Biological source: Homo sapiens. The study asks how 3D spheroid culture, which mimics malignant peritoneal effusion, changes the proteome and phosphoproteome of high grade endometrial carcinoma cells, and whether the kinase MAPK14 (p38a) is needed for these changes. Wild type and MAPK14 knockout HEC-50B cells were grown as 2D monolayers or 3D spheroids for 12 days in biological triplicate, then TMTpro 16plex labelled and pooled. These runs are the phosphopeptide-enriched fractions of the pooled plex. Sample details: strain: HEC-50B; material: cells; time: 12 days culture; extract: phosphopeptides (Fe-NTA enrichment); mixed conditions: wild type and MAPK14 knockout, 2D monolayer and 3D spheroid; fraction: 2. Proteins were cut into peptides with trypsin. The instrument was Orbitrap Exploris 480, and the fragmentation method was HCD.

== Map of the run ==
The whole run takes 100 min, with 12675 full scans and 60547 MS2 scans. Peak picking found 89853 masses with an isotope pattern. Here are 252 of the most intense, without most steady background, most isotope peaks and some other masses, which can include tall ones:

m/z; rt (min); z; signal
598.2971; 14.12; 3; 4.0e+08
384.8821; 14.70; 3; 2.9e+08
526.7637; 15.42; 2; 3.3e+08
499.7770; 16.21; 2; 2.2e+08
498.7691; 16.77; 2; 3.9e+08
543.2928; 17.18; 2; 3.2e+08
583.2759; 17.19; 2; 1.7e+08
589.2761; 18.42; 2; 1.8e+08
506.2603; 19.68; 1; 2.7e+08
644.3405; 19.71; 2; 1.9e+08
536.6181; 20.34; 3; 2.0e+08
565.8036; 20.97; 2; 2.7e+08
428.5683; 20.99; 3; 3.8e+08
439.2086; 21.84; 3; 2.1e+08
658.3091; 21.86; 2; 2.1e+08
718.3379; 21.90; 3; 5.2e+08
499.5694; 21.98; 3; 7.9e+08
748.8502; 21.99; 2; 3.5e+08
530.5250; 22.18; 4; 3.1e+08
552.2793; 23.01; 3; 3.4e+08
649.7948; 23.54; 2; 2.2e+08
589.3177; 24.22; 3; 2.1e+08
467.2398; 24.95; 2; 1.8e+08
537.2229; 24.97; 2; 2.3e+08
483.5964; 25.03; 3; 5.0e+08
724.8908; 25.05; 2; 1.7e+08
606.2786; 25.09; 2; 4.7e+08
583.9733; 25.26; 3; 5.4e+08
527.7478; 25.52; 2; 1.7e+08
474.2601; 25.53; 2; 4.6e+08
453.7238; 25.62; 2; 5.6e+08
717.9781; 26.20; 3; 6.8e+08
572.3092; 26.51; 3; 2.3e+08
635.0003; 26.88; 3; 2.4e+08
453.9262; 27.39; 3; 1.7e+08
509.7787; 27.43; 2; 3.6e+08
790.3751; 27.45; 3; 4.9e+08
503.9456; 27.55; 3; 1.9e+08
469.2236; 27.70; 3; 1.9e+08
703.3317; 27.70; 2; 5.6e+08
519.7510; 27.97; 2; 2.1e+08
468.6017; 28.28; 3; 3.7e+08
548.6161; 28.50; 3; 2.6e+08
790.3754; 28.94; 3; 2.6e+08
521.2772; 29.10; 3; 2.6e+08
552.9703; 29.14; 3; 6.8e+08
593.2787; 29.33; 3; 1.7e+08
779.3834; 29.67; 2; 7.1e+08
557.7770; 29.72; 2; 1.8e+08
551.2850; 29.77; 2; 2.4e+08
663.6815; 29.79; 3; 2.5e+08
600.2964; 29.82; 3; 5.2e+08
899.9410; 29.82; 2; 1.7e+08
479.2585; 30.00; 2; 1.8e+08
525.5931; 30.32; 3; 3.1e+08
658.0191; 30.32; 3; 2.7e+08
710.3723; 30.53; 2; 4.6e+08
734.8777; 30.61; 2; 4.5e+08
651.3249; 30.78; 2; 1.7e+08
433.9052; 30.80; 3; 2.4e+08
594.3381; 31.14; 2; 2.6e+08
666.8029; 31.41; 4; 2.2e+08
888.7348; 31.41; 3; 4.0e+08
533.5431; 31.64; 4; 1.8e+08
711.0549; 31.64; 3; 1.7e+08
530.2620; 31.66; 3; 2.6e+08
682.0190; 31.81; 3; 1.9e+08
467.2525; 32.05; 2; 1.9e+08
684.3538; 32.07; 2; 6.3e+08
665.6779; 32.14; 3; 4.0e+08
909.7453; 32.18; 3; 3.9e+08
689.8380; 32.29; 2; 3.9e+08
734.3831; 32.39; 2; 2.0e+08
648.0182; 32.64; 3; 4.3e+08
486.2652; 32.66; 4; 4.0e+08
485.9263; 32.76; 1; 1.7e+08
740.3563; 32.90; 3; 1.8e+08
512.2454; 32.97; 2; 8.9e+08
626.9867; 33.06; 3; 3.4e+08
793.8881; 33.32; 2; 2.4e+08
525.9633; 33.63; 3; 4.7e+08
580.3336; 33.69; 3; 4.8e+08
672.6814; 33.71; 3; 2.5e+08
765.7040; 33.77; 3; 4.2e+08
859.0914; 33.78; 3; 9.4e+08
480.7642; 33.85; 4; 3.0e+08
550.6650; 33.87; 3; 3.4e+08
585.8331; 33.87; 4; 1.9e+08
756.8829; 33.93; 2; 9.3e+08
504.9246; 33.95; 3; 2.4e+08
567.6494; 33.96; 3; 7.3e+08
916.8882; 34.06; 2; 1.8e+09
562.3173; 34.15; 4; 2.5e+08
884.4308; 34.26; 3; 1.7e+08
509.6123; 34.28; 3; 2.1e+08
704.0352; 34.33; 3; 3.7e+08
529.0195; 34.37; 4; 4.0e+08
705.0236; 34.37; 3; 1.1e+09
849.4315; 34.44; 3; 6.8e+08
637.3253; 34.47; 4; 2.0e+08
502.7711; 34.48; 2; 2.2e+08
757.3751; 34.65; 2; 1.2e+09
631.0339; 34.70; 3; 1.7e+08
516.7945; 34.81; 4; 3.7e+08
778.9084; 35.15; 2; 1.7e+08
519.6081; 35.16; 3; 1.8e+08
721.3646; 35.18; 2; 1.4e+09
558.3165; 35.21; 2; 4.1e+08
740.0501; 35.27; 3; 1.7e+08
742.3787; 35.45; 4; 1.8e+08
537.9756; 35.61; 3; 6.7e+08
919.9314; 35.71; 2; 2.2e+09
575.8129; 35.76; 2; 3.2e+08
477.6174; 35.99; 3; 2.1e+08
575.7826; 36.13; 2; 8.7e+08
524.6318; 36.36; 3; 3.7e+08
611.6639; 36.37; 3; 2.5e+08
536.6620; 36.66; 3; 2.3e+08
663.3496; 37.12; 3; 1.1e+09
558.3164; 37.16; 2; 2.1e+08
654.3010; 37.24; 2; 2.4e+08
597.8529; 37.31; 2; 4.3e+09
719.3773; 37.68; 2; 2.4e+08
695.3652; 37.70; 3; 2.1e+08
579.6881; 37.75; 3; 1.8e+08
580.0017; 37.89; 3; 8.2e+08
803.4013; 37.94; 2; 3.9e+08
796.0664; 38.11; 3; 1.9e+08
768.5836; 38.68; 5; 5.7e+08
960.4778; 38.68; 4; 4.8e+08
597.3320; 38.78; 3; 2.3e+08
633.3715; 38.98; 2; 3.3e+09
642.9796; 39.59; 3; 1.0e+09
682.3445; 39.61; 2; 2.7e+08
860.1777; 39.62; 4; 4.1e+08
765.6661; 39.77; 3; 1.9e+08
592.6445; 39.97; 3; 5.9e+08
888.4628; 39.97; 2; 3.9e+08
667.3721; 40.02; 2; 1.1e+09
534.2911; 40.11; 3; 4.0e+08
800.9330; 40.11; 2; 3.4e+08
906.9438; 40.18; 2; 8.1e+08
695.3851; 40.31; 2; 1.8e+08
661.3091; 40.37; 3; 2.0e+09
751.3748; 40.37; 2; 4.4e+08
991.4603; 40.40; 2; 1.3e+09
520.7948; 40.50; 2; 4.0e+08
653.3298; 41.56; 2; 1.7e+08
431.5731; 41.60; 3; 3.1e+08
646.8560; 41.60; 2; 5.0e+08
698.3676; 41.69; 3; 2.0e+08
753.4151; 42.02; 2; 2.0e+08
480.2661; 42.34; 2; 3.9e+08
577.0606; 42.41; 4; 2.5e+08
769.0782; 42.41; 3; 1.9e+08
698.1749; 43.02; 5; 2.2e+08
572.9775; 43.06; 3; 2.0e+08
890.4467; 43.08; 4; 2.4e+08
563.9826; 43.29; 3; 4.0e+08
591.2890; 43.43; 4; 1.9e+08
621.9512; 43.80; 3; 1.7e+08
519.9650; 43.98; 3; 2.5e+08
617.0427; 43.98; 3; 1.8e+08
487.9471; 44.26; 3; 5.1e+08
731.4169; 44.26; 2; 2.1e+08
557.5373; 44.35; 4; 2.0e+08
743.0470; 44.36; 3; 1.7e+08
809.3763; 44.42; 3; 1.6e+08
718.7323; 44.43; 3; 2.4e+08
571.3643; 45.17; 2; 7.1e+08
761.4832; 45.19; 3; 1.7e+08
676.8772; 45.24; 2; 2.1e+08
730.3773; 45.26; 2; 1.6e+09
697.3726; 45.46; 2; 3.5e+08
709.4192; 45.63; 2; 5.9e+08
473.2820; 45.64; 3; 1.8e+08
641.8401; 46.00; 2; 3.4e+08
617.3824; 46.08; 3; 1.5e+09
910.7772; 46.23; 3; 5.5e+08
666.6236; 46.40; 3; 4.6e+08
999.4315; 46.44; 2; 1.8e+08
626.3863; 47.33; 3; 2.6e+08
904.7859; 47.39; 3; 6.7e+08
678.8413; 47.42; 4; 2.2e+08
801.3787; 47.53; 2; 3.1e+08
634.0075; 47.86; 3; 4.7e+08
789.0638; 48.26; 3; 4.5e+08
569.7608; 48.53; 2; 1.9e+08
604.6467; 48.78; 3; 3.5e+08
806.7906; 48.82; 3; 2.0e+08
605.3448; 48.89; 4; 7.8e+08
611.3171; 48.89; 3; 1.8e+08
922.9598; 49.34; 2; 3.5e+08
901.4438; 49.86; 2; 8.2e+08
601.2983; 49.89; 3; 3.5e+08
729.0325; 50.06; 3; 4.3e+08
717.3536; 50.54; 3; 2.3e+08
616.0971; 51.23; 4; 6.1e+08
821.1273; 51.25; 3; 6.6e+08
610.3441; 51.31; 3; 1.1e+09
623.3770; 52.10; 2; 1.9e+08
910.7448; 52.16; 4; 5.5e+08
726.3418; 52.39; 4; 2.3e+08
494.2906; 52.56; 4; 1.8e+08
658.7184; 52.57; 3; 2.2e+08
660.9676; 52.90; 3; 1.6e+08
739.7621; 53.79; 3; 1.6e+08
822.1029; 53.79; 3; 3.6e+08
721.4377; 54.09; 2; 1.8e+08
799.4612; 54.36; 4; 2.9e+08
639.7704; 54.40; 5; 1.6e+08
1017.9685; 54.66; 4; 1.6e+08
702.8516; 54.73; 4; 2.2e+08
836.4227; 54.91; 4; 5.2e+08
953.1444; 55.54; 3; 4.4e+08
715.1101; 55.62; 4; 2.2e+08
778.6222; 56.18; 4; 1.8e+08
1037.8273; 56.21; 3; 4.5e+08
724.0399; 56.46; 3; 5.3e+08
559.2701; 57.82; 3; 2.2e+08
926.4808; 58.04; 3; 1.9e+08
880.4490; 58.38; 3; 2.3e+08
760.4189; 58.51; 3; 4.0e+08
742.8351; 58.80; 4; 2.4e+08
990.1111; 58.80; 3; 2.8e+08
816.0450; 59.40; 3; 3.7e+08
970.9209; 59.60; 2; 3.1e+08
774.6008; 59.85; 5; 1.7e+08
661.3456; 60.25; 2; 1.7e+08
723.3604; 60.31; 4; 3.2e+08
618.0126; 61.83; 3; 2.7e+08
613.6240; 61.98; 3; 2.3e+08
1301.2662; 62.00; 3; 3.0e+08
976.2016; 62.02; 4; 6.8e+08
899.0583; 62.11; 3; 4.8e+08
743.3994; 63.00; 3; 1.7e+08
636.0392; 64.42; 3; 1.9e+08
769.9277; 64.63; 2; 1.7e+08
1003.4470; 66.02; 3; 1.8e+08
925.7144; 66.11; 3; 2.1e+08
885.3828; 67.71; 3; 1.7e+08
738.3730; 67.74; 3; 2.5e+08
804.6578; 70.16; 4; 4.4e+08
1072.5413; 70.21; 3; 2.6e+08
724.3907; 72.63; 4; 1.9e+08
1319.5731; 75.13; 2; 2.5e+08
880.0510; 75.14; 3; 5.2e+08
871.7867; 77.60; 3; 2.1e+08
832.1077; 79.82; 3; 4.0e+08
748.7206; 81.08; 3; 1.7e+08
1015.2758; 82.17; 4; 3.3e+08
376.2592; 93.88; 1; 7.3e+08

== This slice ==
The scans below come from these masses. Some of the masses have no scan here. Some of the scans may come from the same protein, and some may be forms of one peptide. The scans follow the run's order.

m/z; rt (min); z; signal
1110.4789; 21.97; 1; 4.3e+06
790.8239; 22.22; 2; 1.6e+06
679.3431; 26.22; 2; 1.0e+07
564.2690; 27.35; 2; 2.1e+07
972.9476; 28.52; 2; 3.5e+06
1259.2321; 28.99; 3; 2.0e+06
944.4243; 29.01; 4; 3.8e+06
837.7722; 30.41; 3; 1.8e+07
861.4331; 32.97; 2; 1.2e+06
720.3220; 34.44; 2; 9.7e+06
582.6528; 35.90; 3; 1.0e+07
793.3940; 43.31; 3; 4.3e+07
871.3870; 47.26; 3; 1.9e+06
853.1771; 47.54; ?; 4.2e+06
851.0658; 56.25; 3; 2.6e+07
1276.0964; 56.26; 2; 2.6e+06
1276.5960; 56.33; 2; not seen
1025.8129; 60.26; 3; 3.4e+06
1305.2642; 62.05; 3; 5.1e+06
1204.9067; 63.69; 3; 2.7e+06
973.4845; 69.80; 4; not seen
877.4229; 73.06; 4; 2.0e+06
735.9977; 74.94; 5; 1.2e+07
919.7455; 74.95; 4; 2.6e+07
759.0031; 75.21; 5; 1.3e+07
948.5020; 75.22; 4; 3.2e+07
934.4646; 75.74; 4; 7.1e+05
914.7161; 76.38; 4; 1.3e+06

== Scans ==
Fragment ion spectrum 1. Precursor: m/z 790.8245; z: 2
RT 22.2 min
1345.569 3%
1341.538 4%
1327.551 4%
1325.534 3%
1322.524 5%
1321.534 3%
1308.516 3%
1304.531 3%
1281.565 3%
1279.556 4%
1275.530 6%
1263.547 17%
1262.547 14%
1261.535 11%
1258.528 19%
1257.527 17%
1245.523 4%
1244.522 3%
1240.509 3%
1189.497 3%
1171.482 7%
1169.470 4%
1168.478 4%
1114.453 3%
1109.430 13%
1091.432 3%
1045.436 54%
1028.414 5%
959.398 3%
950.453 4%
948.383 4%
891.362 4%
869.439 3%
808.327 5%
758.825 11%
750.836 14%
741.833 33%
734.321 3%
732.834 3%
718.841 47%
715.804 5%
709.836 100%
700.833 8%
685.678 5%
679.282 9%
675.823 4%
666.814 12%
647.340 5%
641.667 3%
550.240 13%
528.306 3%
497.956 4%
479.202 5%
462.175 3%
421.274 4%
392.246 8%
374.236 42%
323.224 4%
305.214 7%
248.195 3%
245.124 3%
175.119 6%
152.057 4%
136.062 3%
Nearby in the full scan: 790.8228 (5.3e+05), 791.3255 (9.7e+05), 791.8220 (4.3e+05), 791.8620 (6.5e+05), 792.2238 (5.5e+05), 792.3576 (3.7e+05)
Explained peaks: 175.12 y1, 245.12 y2-NH3, 305.21 cleaved tag, 462.18 y4-NH3, 479.20 y4, 528.31 b3-H3PO4, 550.24 y5, 679.28 y6, 741.83 prec-H3PO4++, 758.83 prec-CH4SO++, 808.33 y7, 891.36 y8-CH4SO, 948.38 y9-CH4SO, 1045.44 y10-CH4SO, 1091.43 y10-H2O, 1109.43 y10
Rank 1: (tmtpro)-S(ph)PGM(ox)EEAGC(cam)SR [98%]

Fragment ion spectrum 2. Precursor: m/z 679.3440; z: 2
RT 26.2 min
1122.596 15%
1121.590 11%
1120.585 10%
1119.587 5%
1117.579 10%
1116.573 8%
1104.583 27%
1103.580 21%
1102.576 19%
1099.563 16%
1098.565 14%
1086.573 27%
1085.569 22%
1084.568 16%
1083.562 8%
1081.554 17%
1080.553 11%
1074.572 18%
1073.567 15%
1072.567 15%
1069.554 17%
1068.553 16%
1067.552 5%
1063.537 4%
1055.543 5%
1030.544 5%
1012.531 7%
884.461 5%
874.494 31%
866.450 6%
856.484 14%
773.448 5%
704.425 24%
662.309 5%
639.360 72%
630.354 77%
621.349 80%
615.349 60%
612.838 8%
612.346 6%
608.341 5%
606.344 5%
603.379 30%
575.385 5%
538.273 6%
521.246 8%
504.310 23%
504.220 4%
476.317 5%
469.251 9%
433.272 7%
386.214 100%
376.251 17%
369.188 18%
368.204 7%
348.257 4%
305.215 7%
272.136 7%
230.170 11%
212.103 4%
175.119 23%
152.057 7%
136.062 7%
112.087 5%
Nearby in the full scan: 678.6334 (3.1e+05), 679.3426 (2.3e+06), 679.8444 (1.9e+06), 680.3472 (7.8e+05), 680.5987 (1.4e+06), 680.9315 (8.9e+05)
Explained peaks: 112.09 Imm-R-NH3, 175.12 y1, 272.14 y2-NH3, 305.22 cleaved tag, 348.26 a1, 368.20 y3-H2O, 369.19 y3-NH3, 376.25 b1, 386.21 y3, 433.27 b2, 469.25 y4-H3PO4, 476.32 a3, 504.31 b3, 575.39 a4, 603.38 b4, 630.35 prec-H3PO4++, 704.43 b5, 773.45 b6-H2O, 874.49 b7-H3PO4, 884.46 y9-H3PO4
Rank 1: (tmtpro)-AGAVTST(ph)PNR [90%]; or (tmtpro)-AGAVTS(ph)TPNR [10%]

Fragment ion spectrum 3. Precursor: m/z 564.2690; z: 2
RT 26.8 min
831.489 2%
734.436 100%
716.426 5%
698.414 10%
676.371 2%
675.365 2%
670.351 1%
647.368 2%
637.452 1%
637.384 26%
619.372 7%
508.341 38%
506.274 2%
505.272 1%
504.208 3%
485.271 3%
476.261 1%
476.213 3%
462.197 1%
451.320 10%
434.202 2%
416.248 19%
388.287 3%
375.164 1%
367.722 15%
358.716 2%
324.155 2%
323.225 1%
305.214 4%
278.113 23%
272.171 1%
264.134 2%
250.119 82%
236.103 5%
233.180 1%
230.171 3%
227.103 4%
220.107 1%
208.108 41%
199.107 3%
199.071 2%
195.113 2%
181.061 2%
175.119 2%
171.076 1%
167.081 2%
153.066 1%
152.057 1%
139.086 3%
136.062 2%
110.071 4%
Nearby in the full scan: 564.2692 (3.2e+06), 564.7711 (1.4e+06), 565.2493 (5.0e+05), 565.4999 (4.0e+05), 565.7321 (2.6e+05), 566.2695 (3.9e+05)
Explained peaks: 195.11 int. PP, 199.07 b2-H3PO4, 199.11 int. PE-CO, 227.10 int. PE, 305.21 cleaved tag, 324.16 int. PPE, 358.72 y4-H2O++, 367.72 y4++, 416.25 y5++, 451.32 y1, 508.34 y2, 619.37 y3-H2O, 637.38 y3, 716.43 y4-H2O, 734.44 y4, 831.49 y5
Rank 1: (ac)-SS(ph)PPEGK(tmtpro) [85%]; or (ac)-S(ph)SPPEGK(tmtpro) [15%]

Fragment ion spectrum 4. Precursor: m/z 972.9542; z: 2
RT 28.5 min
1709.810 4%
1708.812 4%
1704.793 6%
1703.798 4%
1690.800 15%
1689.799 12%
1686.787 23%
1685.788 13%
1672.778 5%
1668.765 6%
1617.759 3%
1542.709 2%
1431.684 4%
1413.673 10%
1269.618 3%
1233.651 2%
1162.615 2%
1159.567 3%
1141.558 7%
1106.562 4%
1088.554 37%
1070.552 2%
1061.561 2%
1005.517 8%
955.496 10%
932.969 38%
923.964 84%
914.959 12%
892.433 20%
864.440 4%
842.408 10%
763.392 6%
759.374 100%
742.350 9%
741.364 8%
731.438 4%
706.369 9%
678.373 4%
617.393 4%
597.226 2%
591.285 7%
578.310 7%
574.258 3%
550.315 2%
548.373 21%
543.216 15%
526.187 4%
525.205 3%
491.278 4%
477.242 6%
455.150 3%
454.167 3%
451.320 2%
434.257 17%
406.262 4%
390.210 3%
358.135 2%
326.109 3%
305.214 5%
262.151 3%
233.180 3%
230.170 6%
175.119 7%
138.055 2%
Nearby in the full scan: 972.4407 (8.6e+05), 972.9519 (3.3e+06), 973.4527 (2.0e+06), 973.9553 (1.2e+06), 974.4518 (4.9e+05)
Explained peaks: 175.12 y1, 262.15 y2, 305.21 cleaved tag, 390.21 y3, 406.26 a1, 434.26 b1, 477.24 y4, 491.28 b2, 550.32 a3, 574.26 y5-NH3, 578.31 b3, 591.29 y5, 678.37 a4, 706.37 b4, 741.36 y7-H2O, 742.35 y7-NH3, 759.37 y7, 763.39 b5, 842.41 y8-H3PO4, 864.44 a6, 892.43 b6, 923.96 prec-H3PO4++, 955.50 y9-H3PO4, 1005.52 b7, 1088.55 b8-H3PO4, 1141.56 y11-H3PO4, 1269.62 y12-H3PO4, 1413.67 y14-H3PO4
Rank 1: (tmtpro)-EGSQGELT(ph)PANSQSR [99%]

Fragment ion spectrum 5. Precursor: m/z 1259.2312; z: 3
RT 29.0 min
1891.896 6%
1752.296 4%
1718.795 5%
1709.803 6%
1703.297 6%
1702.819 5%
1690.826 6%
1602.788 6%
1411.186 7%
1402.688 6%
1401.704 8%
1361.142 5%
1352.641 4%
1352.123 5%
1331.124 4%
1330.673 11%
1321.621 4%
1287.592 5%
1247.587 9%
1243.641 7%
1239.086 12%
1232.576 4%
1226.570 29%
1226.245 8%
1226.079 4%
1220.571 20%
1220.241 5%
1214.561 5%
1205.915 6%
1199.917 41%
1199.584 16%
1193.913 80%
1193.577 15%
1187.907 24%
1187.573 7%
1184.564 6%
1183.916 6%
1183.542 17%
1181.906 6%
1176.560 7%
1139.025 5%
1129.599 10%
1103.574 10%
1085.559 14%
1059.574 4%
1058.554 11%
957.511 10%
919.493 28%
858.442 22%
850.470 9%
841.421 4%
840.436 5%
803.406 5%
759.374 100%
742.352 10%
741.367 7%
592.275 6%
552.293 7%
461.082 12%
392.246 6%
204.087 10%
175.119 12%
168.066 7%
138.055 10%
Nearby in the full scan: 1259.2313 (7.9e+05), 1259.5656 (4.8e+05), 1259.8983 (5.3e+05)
Explained peaks: 175.12 y1, 392.25 b1, 552.29 b8-H3PO4++, 592.28 b8-H2O++, 741.37 y7-H2O, 742.35 y7-NH3, 759.37 y7, 803.41 b13-H3PO4++, 840.44 y8-H2O, 841.42 y8-NH3, 850.47 b5, 858.44 y8, 919.49 b6-H3PO4, 957.51 y9, 1058.55 y10, 1103.57 b8-H3PO4, 1129.60 y11, 1183.54 b8-H2O, 1226.25 prec-H3PO4+++, 1226.57 prec-H3PO4+++ 13C, 1243.64 y12, 1330.67 y13, 1401.70 y14, 1602.79 y16
Rank 1: (tmtpro)-SSSQRS(ph)PSPGPNHTSNS(ph)SNASNATVVPQNSSAR isolated at M+1 [25%]; or (tmtpro)-SSSQRS(ph)PSPGPNHTS(ph)NSSNASNATVVPQNSSAR isolated at M+1 [20%]; or (tmtpro)-SSSQRS(ph)PS(ph)PGPNHTSNSSNASNATVVPQNSSAR isolated at M+1 [20%]; or (tmtpro)-SSSQRS(ph)PSPGPNHT(ph)SNSSNASNATVVPQNSSAR isolated at M+1 [10%]

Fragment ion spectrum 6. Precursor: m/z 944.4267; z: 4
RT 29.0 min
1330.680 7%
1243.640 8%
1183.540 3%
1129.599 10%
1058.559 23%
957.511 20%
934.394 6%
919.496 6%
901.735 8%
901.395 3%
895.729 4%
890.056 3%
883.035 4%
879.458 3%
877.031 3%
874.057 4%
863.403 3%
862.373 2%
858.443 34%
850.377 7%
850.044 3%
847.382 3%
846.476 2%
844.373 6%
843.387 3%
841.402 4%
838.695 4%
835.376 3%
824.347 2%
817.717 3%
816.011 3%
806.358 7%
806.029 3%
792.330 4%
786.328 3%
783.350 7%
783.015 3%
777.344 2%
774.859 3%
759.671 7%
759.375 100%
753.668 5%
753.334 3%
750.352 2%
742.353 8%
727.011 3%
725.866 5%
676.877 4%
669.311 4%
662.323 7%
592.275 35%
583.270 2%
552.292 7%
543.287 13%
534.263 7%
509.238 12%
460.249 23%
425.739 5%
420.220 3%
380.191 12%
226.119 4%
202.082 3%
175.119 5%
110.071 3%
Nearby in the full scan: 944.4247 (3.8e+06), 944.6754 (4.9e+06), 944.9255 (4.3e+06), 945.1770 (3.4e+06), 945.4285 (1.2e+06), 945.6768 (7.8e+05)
Explained peaks: 110.07 Imm-H, 175.12 y1, 202.08 int. SN, 226.12 int. PQ, 380.19 y7++, 420.22 y4, 425.74 b5++, 460.25 b6-H3PO4++, 509.24 b6++, 534.26 y5, 592.28 b8-H3PO4++, 662.32 y6, 669.31 b10-H3PO4++, 742.35 y7-NH3, 759.38 y7, 774.86 b12-H3PO4++, 843.39 b13-H3PO4++, 858.44 y8, 919.50 b6-H3PO4, 934.39 b14-NH3++, 957.51 y9, 1058.56 y10, 1129.60 y11, 1183.54 b8-H3PO4, 1243.64 y12, 1330.68 y13
Rank 1: (tmtpro)-SSSQRS(ph)PS(ph)PGPNHTSNSSNASNATVVPQNSSAR [95%]

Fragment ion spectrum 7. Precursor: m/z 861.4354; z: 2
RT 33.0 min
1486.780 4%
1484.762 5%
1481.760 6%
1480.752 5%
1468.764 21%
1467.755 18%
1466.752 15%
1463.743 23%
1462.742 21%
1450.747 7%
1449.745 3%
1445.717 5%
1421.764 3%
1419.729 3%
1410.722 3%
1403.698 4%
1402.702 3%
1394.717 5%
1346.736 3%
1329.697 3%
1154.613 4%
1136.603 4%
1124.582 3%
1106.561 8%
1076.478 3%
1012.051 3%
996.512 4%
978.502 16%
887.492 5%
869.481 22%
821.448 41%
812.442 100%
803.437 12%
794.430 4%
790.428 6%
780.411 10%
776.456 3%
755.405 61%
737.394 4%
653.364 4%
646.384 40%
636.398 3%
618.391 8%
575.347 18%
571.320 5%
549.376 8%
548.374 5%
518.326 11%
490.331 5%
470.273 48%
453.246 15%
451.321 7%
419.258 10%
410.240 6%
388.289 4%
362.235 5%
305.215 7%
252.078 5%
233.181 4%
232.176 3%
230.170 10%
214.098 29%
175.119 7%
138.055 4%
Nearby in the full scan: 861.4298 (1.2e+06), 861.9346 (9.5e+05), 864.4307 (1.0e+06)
Explained peaks: 175.12 y1, 305.22 cleaved tag, 362.24 b1, 419.26 b2, 453.25 y4-NH3, 470.27 y4, 490.33 a3, 518.33 b3, 571.32 y5, 575.35 b4, 618.39 a5, 646.38 b5, 737.39 y7-H2O, 755.41 y7, 812.44 prec-H3PO4++, 869.48 b8-H3PO4, 978.50 y10-H3PO4, 1076.48 y10, 1106.56 y12-H3PO4, 1154.61 b11-H3PO4
Rank 1: (tmtpro)-GGVGAPGS(ph)PSTPPTR [90%]; or (tmtpro)-GGVGAPGSPS(ph)TPPTR [5%]

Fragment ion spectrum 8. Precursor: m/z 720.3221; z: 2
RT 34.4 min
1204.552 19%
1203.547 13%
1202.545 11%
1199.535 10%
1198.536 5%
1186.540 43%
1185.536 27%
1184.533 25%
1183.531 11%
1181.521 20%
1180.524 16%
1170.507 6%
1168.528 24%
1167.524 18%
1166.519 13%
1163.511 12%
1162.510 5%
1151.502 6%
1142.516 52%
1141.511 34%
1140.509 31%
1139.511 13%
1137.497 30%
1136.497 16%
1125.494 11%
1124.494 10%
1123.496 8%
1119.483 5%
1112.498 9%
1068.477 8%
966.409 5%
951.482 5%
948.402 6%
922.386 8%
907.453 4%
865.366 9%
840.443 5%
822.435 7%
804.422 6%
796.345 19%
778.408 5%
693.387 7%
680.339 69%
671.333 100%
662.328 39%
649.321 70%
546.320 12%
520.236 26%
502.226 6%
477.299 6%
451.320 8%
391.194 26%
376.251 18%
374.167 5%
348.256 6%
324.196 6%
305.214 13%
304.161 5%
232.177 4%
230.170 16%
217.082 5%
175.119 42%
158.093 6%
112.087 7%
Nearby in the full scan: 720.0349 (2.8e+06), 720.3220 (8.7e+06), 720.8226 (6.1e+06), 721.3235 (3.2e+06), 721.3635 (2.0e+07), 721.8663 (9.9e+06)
Explained peaks: 112.09 Imm-R-NH3, 158.09 y1-NH3, 175.12 y1, 304.16 y2, 305.21 cleaved tag, 348.26 a1, 374.17 y3-NH3, 376.25 b1, 391.19 y3, 477.30 b2, 502.23 y4-H2O, 520.24 y4, 546.32 b3-H3PO4, 671.33 prec-H3PO4++, 693.39 b4-H3PO4, 796.35 y6, 822.44 b5-H3PO4, 865.37 y7-H3PO4, 951.48 b6-H3PO4, 966.41 y8-H3PO4
Rank 1: (tmtpro)-ATS(ph)FEESER [99%]

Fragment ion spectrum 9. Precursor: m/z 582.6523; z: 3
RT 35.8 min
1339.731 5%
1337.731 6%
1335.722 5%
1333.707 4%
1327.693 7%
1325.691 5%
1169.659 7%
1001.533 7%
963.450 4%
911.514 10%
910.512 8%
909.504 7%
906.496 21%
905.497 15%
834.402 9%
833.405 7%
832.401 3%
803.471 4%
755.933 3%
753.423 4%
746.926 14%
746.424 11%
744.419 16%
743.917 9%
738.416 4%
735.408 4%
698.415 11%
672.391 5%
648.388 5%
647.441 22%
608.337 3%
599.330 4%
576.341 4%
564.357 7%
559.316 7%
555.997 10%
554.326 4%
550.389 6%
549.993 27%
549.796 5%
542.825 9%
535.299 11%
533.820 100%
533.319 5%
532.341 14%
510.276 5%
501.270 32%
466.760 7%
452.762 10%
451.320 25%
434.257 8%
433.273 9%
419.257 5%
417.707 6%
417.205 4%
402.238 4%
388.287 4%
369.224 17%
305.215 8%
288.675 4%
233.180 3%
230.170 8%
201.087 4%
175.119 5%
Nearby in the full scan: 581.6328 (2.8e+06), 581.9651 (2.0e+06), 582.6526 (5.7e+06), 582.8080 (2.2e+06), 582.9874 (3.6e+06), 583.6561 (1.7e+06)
Explained peaks: 288.68 b2++, 305.22 cleaved tag, 402.24 b4++, 451.32 y1, 466.76 b5++, 501.27 b6-H3PO4++, 549.80 b7-H3PO4++, 549.99 prec-H3PO4+++, 550.39 y2, 559.32 b2-NH3, 576.34 b2, 599.33 b8-H3PO4++, 647.44 y3, 803.47 b4, 1001.53 b6-H3PO4
Rank 1: (tmtpro)-RDLNES(ph)PVK(tmtpro) [99%]

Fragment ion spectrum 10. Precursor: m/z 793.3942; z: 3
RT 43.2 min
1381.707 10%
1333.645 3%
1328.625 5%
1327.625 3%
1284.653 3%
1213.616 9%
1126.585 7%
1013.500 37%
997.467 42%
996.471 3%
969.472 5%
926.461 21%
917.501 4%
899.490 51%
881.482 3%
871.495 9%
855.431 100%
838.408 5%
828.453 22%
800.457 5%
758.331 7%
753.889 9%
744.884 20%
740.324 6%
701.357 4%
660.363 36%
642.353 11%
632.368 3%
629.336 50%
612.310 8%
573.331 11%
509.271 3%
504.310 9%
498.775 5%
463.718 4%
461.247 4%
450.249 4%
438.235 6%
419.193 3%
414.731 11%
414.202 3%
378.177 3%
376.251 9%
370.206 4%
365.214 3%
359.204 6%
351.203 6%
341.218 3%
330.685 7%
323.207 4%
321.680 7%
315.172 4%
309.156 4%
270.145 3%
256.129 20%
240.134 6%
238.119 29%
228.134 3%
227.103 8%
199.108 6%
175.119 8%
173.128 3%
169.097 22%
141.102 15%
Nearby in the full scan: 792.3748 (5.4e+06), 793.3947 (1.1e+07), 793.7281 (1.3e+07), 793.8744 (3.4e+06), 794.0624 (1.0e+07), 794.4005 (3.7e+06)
Explained peaks: 141.10 int. PA-CO, 169.10 int. PA, 175.12 y1, 199.11 int. PE-CO, 227.10 int. PE, 238.12 int. SPA-H2O, 240.13 int. PAA, 256.13 int. SPA, 315.17 y6++, 376.25 b1, 461.25 y4, 504.31 b2, 573.33 b3-H3PO4, 612.31 y6-NH3, 629.34 y6, 660.36 b4-H3PO4, 740.32 b4-H2O, 828.45 b6-H3PO4, 838.41 y8-NH3, 855.43 y8, 899.49 b7-H3PO4, 926.46 y9, 969.47 a7, 996.47 y10-NH3, 997.47 b7, 1013.50 y10, 1126.59 y11, 1213.62 y12, 1284.65 y13, 1381.71 y14
Rank 1: (tmtpro)-AQS(ph)SPAAPASLSAPEPASQAR [60%]; or (tmtpro)-AQSS(ph)PAAPASLSAPEPASQAR [35%]

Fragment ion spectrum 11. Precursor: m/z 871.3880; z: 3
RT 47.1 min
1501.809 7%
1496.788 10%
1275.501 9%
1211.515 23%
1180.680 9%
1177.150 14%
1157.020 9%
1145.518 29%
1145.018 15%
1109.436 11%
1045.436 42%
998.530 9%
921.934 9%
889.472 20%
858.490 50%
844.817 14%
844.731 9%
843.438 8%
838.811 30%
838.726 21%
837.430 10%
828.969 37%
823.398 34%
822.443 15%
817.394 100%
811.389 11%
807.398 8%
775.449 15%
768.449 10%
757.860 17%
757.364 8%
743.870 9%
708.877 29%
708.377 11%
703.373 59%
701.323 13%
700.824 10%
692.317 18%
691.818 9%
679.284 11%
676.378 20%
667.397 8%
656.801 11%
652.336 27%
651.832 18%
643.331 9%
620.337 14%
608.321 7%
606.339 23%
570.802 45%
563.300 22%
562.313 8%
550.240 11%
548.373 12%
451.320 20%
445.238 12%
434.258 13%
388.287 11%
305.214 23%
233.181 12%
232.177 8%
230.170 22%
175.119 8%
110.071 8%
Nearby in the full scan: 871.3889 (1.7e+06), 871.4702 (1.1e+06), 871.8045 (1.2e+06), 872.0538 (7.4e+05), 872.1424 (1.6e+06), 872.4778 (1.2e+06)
Against scan 1, the neutral mass is about 1031.51 Da heavier. The peaks in common include that scan's y1, y5, y6 and y10.
Explained peaks: 175.12 y1, 305.21 cleaved tag, 550.24 y5, 570.80 b8++, 608.32 b3, 620.34 b9++, 679.28 y6, 703.37 b11-H3PO4++, 837.43 b6, 838.73 prec-H3PO4+++, 1045.44 y10-CH4SO, 1109.44 y10, 1275.50 y12-H3PO4
Rank 1: (tmtpro)-SSETGAFRVPS(ph)PGM(ox)EEAGC(cam)SR [90%]

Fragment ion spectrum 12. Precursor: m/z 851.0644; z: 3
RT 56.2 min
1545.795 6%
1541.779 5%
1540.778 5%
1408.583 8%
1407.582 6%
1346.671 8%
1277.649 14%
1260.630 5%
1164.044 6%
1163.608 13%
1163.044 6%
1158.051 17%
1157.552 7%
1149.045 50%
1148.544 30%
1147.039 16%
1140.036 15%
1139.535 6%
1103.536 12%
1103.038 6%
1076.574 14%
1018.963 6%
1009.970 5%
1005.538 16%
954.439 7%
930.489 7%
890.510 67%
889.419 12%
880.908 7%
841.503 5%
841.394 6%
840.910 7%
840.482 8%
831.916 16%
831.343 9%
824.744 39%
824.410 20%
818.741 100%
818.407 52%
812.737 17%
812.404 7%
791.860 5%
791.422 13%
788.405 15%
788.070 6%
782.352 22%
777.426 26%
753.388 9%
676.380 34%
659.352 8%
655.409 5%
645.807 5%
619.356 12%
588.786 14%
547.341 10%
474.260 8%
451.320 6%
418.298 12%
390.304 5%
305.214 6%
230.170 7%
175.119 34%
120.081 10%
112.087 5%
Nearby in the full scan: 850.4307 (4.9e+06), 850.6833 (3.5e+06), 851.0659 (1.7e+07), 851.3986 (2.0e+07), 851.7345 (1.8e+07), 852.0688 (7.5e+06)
Explained peaks: 112.09 Imm-R-NH3, 120.08 Imm-F, 175.12 y1, 305.21 cleaved tag, 390.30 a1, 418.30 b1, 474.26 b5++, 547.34 b2, 588.79 b7-H3PO4++, 619.36 y5, 645.81 b8-H3PO4++, 659.35 y6-NH3, 676.38 b3, 777.43 y7, 782.35 b11-H3PO4++, 818.41 prec-H3PO4+++, 818.74 prec-H3PO4+++ 13C, 831.34 b11++, 889.42 b13-H3PO4++, 890.51 y8, 930.49 b5-NH3, 1005.54 y9, 1009.97 b16-H3PO4++, 1076.57 y10, 1163.61 y11, 1260.63 y12-NH3, 1277.65 y12, 1346.67 y13-H3PO4
Rank 1: (tmtpro)-IEEDRC(cam)S(ph)NSADITGPSFIR [99%]

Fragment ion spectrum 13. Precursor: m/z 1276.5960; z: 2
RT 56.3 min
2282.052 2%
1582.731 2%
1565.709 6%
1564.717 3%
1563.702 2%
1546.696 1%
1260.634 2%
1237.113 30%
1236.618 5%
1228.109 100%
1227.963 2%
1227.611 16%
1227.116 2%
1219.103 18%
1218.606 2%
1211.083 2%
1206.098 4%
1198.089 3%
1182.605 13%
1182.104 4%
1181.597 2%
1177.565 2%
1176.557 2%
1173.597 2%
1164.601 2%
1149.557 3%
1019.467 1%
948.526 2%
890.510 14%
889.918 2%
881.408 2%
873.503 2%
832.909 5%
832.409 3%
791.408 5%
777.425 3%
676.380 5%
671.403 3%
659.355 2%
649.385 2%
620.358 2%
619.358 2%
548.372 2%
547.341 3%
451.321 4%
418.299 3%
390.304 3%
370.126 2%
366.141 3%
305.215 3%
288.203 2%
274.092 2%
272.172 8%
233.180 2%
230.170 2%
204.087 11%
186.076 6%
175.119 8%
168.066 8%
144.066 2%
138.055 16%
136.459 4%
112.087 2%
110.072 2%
Explained peaks: 112.09 Imm-R-NH3, 175.12 y1, 288.20 y2, 305.22 cleaved tag, 390.30 a1, 418.30 b1, 547.34 b2, 619.36 y5, 620.36 y5 13C, 659.36 y6-NH3, 676.38 b3, 777.43 y7, 791.41 b4, 890.51 y8, 1176.56 b7-H3PO4, 1177.57 b7-H3PO4 13C, 1227.12 prec-H3PO4++, 1227.61 prec-H3PO4++ 13C, 1563.70 b11-H3PO4, 1564.72 b11-H3PO4 13C, 1565.71 b11-H3PO4 13C2
Rank 1: (tmtpro)-IEEDRC(cam)S(ph)NSADITGPSFIR isolated at M+1 [75%]; or (tmtpro)-IEEDRC(cam)SNS(ph)ADITGPSFIR isolated at M+1 [15%]

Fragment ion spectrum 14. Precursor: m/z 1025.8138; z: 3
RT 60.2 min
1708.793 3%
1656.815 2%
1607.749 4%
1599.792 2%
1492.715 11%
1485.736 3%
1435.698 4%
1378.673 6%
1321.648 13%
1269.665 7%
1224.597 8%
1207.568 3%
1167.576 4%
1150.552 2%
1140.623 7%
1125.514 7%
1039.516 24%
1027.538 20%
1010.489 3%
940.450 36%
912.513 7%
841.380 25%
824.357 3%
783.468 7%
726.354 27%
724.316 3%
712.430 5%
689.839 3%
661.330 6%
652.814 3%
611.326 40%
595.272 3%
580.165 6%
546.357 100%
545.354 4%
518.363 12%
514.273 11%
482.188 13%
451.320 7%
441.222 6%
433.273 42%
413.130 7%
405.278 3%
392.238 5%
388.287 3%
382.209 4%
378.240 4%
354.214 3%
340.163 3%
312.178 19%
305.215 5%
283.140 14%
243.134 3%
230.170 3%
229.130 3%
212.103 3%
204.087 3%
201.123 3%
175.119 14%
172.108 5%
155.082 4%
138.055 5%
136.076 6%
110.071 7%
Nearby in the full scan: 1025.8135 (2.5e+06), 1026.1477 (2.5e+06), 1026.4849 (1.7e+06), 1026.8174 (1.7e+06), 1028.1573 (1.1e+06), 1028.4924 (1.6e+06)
Explained peaks: 110.07 Imm-H, 155.08 int. GP, 175.12 y1, 212.10 int. GGP, 243.13 int. LE, 283.14 int. PGQ, 305.22 cleaved tag, 312.18 y2, 340.16 int. GPGQ, 382.21 int. PGQV, 405.28 a1, 433.27 b1, 441.22 y3, 518.36 a2, 546.36 b2, 580.17 int. PS(ph)AED, 611.33 y5, 652.81 y12-NH3++, 661.33 y12++, 689.84 y13++, 712.43 b4-H3PO4, 726.35 y6, 783.47 b5-H3PO4, 824.36 y7-NH3, 841.38 y7, 912.51 b6-H3PO4, 940.45 y8, 1010.49 b6, 1027.54 b7-H3PO4, 1039.52 y9, 1125.51 b7, 1140.62 b8-H3PO4, 1150.55 y10-NH3, 1167.58 y10, 1207.57 y11-NH3, 1224.60 y11, 1269.67 b9-H3PO4, 1321.65 y12, 1378.67 y13, 1435.70 y14, 1485.74 b11-H3PO4, 1492.72 y15, 1599.79 b13-H3PO4, 1607.75 y16, 1656.82 b14-H3PO4, 1708.79 y17
Rank 1: (tmtpro)-QIPS(ph)AEDLETDGGGPGQVVDDGLEHR [99%]

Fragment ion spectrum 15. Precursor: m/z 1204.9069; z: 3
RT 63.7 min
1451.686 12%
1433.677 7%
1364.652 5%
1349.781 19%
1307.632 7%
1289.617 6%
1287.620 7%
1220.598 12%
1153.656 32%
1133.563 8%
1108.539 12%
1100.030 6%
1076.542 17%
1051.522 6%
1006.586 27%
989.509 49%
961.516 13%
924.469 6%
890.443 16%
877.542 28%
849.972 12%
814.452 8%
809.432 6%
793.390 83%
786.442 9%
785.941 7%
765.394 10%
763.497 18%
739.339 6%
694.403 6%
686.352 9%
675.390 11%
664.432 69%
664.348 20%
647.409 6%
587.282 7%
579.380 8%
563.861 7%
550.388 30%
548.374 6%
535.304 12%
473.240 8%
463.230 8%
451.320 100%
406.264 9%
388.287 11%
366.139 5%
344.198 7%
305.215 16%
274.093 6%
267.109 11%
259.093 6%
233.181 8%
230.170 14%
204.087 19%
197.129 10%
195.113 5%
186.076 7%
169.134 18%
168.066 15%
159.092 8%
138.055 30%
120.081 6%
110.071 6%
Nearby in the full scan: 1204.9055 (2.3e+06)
Explained peaks: 120.08 Imm-F, 159.09 Imm-W, 169.13 int. PV-CO, 197.13 int. PV, 259.09 int. EE, 305.22 cleaved tag, 344.20 int. PVF, 406.26 b1, 451.32 y1, 473.24 int. PVFE, 535.30 b2, 550.39 y2, 587.28 int. PVFEN, 647.41 y3-NH3, 664.35 b3, 664.43 y3, 675.39 y9++, 686.35 int. PVFENV, 763.50 y4, 765.39 a4, 793.39 b4, 877.54 y5, 890.44 b5, 961.52 a6, 989.51 b6, 1006.59 y6, 1076.54 b7, 1133.56 b8, 1153.66 y7, 1220.60 b9, 1289.62 b10-H2O, 1307.63 b10, 1349.78 y9, 1364.65 b11, 1433.68 b12-H2O, 1451.69 b12
Rank 1: (tmtpro)-TEEEPVSGSSGSWDQS(ph)SQPVFENVNVK(tmtpro) isolated at M+1 [45%]; or (tmtpro)-TEEEPVSGSSGSWDQSS(ph)QPVFENVNVK(tmtpro) isolated at M+1 [45%]; or (tmtpro)-TEEEPVSGSSGS(ph)WDQSSQPVFENVNVK(tmtpro) isolated at M+1 [5%]

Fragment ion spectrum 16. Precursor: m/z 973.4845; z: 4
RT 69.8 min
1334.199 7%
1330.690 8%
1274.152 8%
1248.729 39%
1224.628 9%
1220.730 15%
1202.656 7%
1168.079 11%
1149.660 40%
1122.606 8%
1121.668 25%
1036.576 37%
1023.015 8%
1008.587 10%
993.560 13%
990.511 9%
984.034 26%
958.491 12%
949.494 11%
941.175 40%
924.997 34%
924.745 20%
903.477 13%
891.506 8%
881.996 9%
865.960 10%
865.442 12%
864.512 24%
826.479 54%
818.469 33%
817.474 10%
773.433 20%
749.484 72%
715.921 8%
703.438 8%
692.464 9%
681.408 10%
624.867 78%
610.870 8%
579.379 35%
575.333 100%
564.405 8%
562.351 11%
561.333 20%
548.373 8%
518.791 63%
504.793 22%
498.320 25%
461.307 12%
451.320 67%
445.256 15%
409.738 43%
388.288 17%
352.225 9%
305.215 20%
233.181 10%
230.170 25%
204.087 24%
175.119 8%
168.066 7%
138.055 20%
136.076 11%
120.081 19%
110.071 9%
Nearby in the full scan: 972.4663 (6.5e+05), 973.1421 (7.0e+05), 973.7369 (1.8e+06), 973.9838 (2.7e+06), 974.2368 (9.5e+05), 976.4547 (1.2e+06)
Explained peaks: 120.08 Imm-F, 305.22 cleaved tag, 352.23 b3++, 409.74 b4++, 445.26 b5++, 451.32 y1, 518.79 b6++, 562.35 y2-NH3, 575.33 b7++, 579.38 y2, 624.87 b8++, 681.41 b9++, 692.46 y3, 703.44 b3, 715.92 b10-H3PO4++, 749.48 y4, 773.43 b11-H3PO4++, 817.47 y9-NH3++, 818.47 b4, 882.00 y10-NH3++, 1036.58 b6, 1121.67 a7, 1149.66 b7, 1220.73 a8, 1248.73 b8
Rank 1: (tmtpro)-RLEDAFIVIS(ph)DS(ph)DGEEPK(tmtpro)EENGLQK(tmtpro) [99%]

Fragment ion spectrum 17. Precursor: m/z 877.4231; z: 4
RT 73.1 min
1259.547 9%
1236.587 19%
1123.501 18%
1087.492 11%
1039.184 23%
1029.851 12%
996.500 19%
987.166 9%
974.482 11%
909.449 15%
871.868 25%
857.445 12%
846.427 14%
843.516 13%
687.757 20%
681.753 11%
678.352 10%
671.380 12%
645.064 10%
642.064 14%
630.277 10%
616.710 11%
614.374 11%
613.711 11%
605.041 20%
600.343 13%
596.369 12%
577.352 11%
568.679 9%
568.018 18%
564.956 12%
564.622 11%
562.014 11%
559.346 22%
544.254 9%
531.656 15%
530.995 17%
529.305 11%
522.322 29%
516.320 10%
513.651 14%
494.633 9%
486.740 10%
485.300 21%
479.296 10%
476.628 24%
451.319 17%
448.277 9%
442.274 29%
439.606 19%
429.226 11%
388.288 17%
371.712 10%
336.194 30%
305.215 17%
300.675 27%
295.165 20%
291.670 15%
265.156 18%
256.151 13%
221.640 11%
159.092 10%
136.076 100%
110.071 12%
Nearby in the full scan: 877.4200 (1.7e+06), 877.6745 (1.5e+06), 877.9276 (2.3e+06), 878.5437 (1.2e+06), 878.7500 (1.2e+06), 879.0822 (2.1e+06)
Explained peaks: 110.07 Imm-H, 136.08 Imm-Y, 159.09 Imm-W, 221.64 b1++, 256.15 b2-H2O++, 265.16 b2++, 291.67 b3-H2O++, 295.17 y2, 300.68 b3++, 305.22 cleaved tag, 336.19 b4++, 371.71 b5++, 429.23 b6++, 442.27 b1, 486.74 b7++, 529.31 b2, 544.25 b8++, 564.62 b11+++, 564.96 b11+++ 13C, 600.34 b3, 630.28 b10++, 671.38 b4, 846.43 b11++, 857.45 b6, 1087.49 b8, 1123.50 y9, 1236.59 y10, 1259.55 b10
Rank 1: (tmtpro)-HSAAADDDGDK(tmtpro)WS(ph)LLLNGRDEEQYI [99%]

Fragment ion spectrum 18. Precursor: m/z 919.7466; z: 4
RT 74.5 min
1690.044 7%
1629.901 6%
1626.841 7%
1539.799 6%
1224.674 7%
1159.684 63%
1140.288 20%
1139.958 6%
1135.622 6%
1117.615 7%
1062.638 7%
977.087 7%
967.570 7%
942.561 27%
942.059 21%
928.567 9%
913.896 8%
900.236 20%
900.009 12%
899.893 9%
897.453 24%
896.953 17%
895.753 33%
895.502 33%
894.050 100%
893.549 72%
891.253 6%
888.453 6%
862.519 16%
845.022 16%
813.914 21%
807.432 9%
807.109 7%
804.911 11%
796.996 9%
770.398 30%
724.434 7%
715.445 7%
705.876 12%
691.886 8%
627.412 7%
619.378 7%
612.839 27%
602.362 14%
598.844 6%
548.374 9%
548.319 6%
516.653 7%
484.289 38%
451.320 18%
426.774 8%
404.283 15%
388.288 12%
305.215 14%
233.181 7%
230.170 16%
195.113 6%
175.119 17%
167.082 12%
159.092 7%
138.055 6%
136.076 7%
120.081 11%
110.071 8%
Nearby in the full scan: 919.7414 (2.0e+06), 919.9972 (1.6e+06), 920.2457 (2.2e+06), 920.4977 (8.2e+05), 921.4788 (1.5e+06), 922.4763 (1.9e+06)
Explained peaks: 120.08 Imm-F, 159.09 Imm-W, 175.12 y1, 195.11 int. PP, 305.22 cleaved tag, 426.77 b2++, 484.29 b3++, 548.32 b4++, 602.36 y6, 612.84 b5++, 627.41 int. PPK(tmtpro), 705.88 b6++, 715.45 y7, 770.40 b7++, 804.91 b8-H2O++, 813.91 b8++, 845.02 y13++, 862.52 y8, 893.55 y14++, 894.05 y14++ 13C, 896.95 b10-H3PO4++, 897.45 b10-H3PO4++ 13C, 967.57 b3, 1062.64 y10, 1159.68 y11, 1224.67 b5, 1539.80 b7, 1626.84 b8
Rank 1: (tmtpro)-K(tmtpro)DDQEWESPS(ph)PPK(tmtpro)PTVFISGVIAR [90%]; or (tmtpro)-K(tmtpro)DDQEWES(ph)PSPPK(tmtpro)PTVFISGVIAR [5%]

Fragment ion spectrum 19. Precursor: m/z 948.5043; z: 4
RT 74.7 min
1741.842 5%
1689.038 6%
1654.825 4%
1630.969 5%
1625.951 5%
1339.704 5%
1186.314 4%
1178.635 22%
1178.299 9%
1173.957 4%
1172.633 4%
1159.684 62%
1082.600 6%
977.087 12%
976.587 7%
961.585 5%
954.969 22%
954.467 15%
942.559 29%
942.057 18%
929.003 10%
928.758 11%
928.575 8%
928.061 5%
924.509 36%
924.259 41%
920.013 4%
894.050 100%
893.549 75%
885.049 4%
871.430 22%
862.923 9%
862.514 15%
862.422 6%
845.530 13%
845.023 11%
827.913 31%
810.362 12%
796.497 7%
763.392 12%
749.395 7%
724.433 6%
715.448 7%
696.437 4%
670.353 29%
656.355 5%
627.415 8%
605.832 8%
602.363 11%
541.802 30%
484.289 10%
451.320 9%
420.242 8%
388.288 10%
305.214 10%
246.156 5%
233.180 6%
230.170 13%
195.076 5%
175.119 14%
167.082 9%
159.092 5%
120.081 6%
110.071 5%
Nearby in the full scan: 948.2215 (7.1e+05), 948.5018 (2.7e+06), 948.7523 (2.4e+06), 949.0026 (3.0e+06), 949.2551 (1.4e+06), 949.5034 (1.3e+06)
Against scan 18, the neutral mass is about 115.03 Da heavier. Recurring here: that scan's y1, y6, y7, y8, y11, y13++ and y14++. Shifted by that mass, divided by the ion's charge: that scan's b2++ to 484.29 (b3++ here), b3 to 1082.60 (b4 here), b3++ to 541.80 (b4++ here), b4++ to 605.83 (b5++ here), b5 to 1339.70 (b6 here).
Explained peaks: 120.08 Imm-F, 159.09 Imm-W, 175.12 y1, 246.16 y2, 305.21 cleaved tag, 420.24 b1, 484.29 b3++, 541.80 b4++, 602.36 y6, 605.83 b5++, 627.42 int. PPK(tmtpro), 670.35 b6++, 715.45 y7, 763.39 b7++, 796.50 y12++, 827.91 b8++, 845.02 y13++, 845.53 y13++ 13C, 862.42 b9-H2O++, 862.51 y8, 862.92 b9-NH3++, 871.43 b9++, 893.55 y14++, 894.05 y14++ 13C, 928.06 y15-H3PO4++, 954.47 b11-H3PO4++, 954.97 b11-H3PO4++ 13C, 961.59 y9, 976.59 y16-H3PO4++, 977.09 y16-H3PO4++ 13C, 1082.60 b4, 1159.68 y11, 1339.70 b6, 1654.83 b8, 1689.04 y13, 1741.84 b9
Rank 1: (tmtpro)-DK(tmtpro)DDQEWESPS(ph)PPK(tmtpro)PTVFISGVIAR [99%]

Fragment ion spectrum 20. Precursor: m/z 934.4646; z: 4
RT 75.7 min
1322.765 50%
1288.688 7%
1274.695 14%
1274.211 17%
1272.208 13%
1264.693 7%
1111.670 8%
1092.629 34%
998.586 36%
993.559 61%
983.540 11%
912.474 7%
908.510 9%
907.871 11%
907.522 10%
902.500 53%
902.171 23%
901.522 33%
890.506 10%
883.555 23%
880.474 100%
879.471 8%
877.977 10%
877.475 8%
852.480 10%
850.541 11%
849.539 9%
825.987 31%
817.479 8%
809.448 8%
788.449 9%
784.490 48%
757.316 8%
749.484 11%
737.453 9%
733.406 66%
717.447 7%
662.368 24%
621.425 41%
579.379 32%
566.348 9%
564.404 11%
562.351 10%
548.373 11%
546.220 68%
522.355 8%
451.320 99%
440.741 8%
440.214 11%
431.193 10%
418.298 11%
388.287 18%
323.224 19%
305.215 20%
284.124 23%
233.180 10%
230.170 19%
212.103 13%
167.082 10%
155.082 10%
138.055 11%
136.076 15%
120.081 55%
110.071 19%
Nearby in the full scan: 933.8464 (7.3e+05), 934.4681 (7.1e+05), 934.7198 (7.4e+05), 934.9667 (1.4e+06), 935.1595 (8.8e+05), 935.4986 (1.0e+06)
Compared with scan 16, this peptide measures about 156.08 Da lighter. Recurring here: scan 16's y1, y2 and y4. Moved by the same mass: scan 16's b7 to 993.56 (b6 here), b8 to 1092.63 (b7 here).
Explained peaks: 120.08 Imm-F, 305.22 cleaved tag, 418.30 b1, 451.32 y1, 562.35 y2-NH3, 579.38 y2, 662.37 b3, 733.41 b4, 749.48 y4, 788.45 int. EEPK(tmtpro), 817.48 y9-NH3++, 825.99 y9++, 852.48 a5, 880.47 b5, 890.51 y10++, 983.54 y12++, 993.56 b6, 1092.63 b7
Rank 1: (tmtpro)-LEDAFIVIS(ph)DS(ph)DGEEPK(tmtpro)EENGLQK(tmtpro) [99%]

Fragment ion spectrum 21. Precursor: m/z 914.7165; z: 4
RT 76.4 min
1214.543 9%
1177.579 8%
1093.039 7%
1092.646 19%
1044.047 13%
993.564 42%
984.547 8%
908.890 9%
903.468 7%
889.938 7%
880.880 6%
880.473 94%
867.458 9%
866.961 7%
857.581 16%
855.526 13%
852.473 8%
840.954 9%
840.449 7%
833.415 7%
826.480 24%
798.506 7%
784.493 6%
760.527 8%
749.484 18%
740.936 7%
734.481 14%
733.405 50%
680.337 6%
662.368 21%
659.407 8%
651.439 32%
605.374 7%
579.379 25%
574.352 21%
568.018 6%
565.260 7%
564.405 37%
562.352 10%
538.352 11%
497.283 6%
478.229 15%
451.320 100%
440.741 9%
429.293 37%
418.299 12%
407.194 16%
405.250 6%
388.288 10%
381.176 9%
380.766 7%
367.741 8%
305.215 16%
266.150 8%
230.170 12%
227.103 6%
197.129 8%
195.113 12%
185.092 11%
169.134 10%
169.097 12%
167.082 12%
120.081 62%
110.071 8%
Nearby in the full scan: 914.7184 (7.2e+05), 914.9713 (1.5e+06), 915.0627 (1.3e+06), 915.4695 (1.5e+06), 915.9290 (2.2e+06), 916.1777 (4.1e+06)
Against scan 20, the neutral mass is about 78.99 Da lighter. Shared peaks include that scan's b1, b3, b4, b5, b6, y1, y2 and y4.
Explained peaks: 120.08 Imm-F, 227.10 int. EP, 305.22 cleaved tag, 418.30 b1, 451.32 y1, 497.28 y6++, 562.35 y2-NH3, 579.38 y2, 659.41 int. EPK(tmtpro), 662.37 b3, 733.41 b4, 749.48 y4, 826.48 y9++, 852.47 a5, 880.47 b5, 993.56 b6
Rank 1: (tmtpro)-LEDAFIVIS(ph)DSDGEEPK(tmtpro)EEN(deam)GLQK(tmtpro) [65%]; or (tmtpro)-LEDAFIVIS(ph)DSDGEEPK(tmtpro)EENGLQK(tmtpro) isolated at M+1 [15%]; or (tmtpro)-LEDAFIVISDS(ph)DGEEPK(tmtpro)EENGLQK(tmtpro) isolated at M+1 [10%]

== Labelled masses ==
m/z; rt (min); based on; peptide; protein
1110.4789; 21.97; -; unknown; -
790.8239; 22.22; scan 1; (tmtpro)-S(ph)PGM(ox)EEAGC(cam)SR; UIMC1
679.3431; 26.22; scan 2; (tmtpro)-AGAVTST(ph)PNR (site uncertain); PPM1H
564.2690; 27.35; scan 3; (ac)-SS(ph)PPEGK(tmtpro) (site uncertain); DAP
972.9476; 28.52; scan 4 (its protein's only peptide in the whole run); (tmtpro)-EGSQGELT(ph)PANSQSR; GPS1 (rests on one peptide)
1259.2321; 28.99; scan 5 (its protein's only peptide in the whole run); (tmtpro)-SSSQRS(ph)PSPGPNHTSNS(ph)SNASNATVVPQNSSAR isolated at M+1 (only a guess); WAC, if the peptide is right (rests on one peptide)
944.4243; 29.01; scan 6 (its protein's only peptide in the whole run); (tmtpro)-SSSQRS(ph)PS(ph)PGPNHTSNSSNASNATVVPQNSSAR; WAC (rests on one peptide)
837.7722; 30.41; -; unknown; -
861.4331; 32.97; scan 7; (tmtpro)-GGVGAPGS(ph)PSTPPTR (site uncertain); PPM1H
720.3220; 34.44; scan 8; (tmtpro)-ATS(ph)FEESER; ARHGAP29
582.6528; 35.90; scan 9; (tmtpro)-RDLNES(ph)PVK(tmtpro); UIMC1
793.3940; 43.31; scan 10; (tmtpro)-AQS(ph)SPAAPASLSAPEPASQAR (site uncertain); HDAC7
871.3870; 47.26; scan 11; (tmtpro)-SSETGAFRVPS(ph)PGM(ox)EEAGC(cam)SR; UIMC1
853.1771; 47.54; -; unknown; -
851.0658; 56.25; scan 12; (tmtpro)-IEEDRC(cam)S(ph)NSADITGPSFIR; ARHGAP29
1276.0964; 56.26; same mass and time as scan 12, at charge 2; (tmtpro)-IEEDRC(cam)S(ph)NSADITGPSFIR; ARHGAP29
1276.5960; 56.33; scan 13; (tmtpro)-IEEDRC(cam)S(ph)NSADITGPSFIR isolated at M+1 (site uncertain); ARHGAP29
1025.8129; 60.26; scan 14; (tmtpro)-QIPS(ph)AEDLETDGGGPGQVVDDGLEHR; HDAC7
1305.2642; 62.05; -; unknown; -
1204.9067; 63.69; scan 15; (tmtpro)-TEEEPVSGSSGSWDQS(ph)SQPVFENVNVK(tmtpro) isolated at M+1 (site uncertain); UIMC1
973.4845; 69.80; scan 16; (tmtpro)-RLEDAFIVIS(ph)DS(ph)DGEEPK(tmtpro)EENGLQK(tmtpro); UIMC1
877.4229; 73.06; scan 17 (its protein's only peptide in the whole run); (tmtpro)-HSAAADDDGDK(tmtpro)WS(ph)LLLNGRDEEQYI; ATP7B (rests on one peptide)
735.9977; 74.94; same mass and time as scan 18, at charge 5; (tmtpro)-K(tmtpro)DDQEWESPS(ph)PPK(tmtpro)PTVFISGVIAR (site uncertain); DAP
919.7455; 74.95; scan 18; (tmtpro)-K(tmtpro)DDQEWESPS(ph)PPK(tmtpro)PTVFISGVIAR (site uncertain); DAP
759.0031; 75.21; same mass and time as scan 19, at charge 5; (tmtpro)-DK(tmtpro)DDQEWESPS(ph)PPK(tmtpro)PTVFISGVIAR; DAP
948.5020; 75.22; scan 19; (tmtpro)-DK(tmtpro)DDQEWESPS(ph)PPK(tmtpro)PTVFISGVIAR; DAP
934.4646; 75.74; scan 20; (tmtpro)-LEDAFIVIS(ph)DS(ph)DGEEPK(tmtpro)EENGLQK(tmtpro); UIMC1
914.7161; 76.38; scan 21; (tmtpro)-LEDAFIVIS(ph)DSDGEEPK(tmtpro)EEN(deam)GLQK(tmtpro) (modification uncertain); UIMC1

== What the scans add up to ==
- Scans 1, 9, 11, 15, 16, 20 and 21: 6 peptides of BRCA1-A complex subunit RAP80 (UIMC1, Q96RL1). These scans cover residues 35-59, 189-215, 643-663 and 672-680 of its 719 residues.
- Scans 2 and 7: 2 peptides of Protein phosphatase 1H (PPM1H, Q9ULR3). These scans cover residues 107-116 and 214-228 of its 514 residues.
- Scans 3, 18 and 19: 3 peptides of Death-associated protein 1 (DAP, P51397). These scans cover residues 2-8 and 41-65 of its 102 residues.
- Scans 8, 12 and 13: 2 peptides of Rho GTPase-activating protein 29 (ARHGAP29, Q52LW3). These scans cover residues 513-531 and 947-955 of its 1261 residues.
- Scans 10 and 14: 2 peptides of Histone deacetylase 7 (HDAC7, Q8WUI4). These scans cover residues 402-427 and 484-504 of its 952 residues.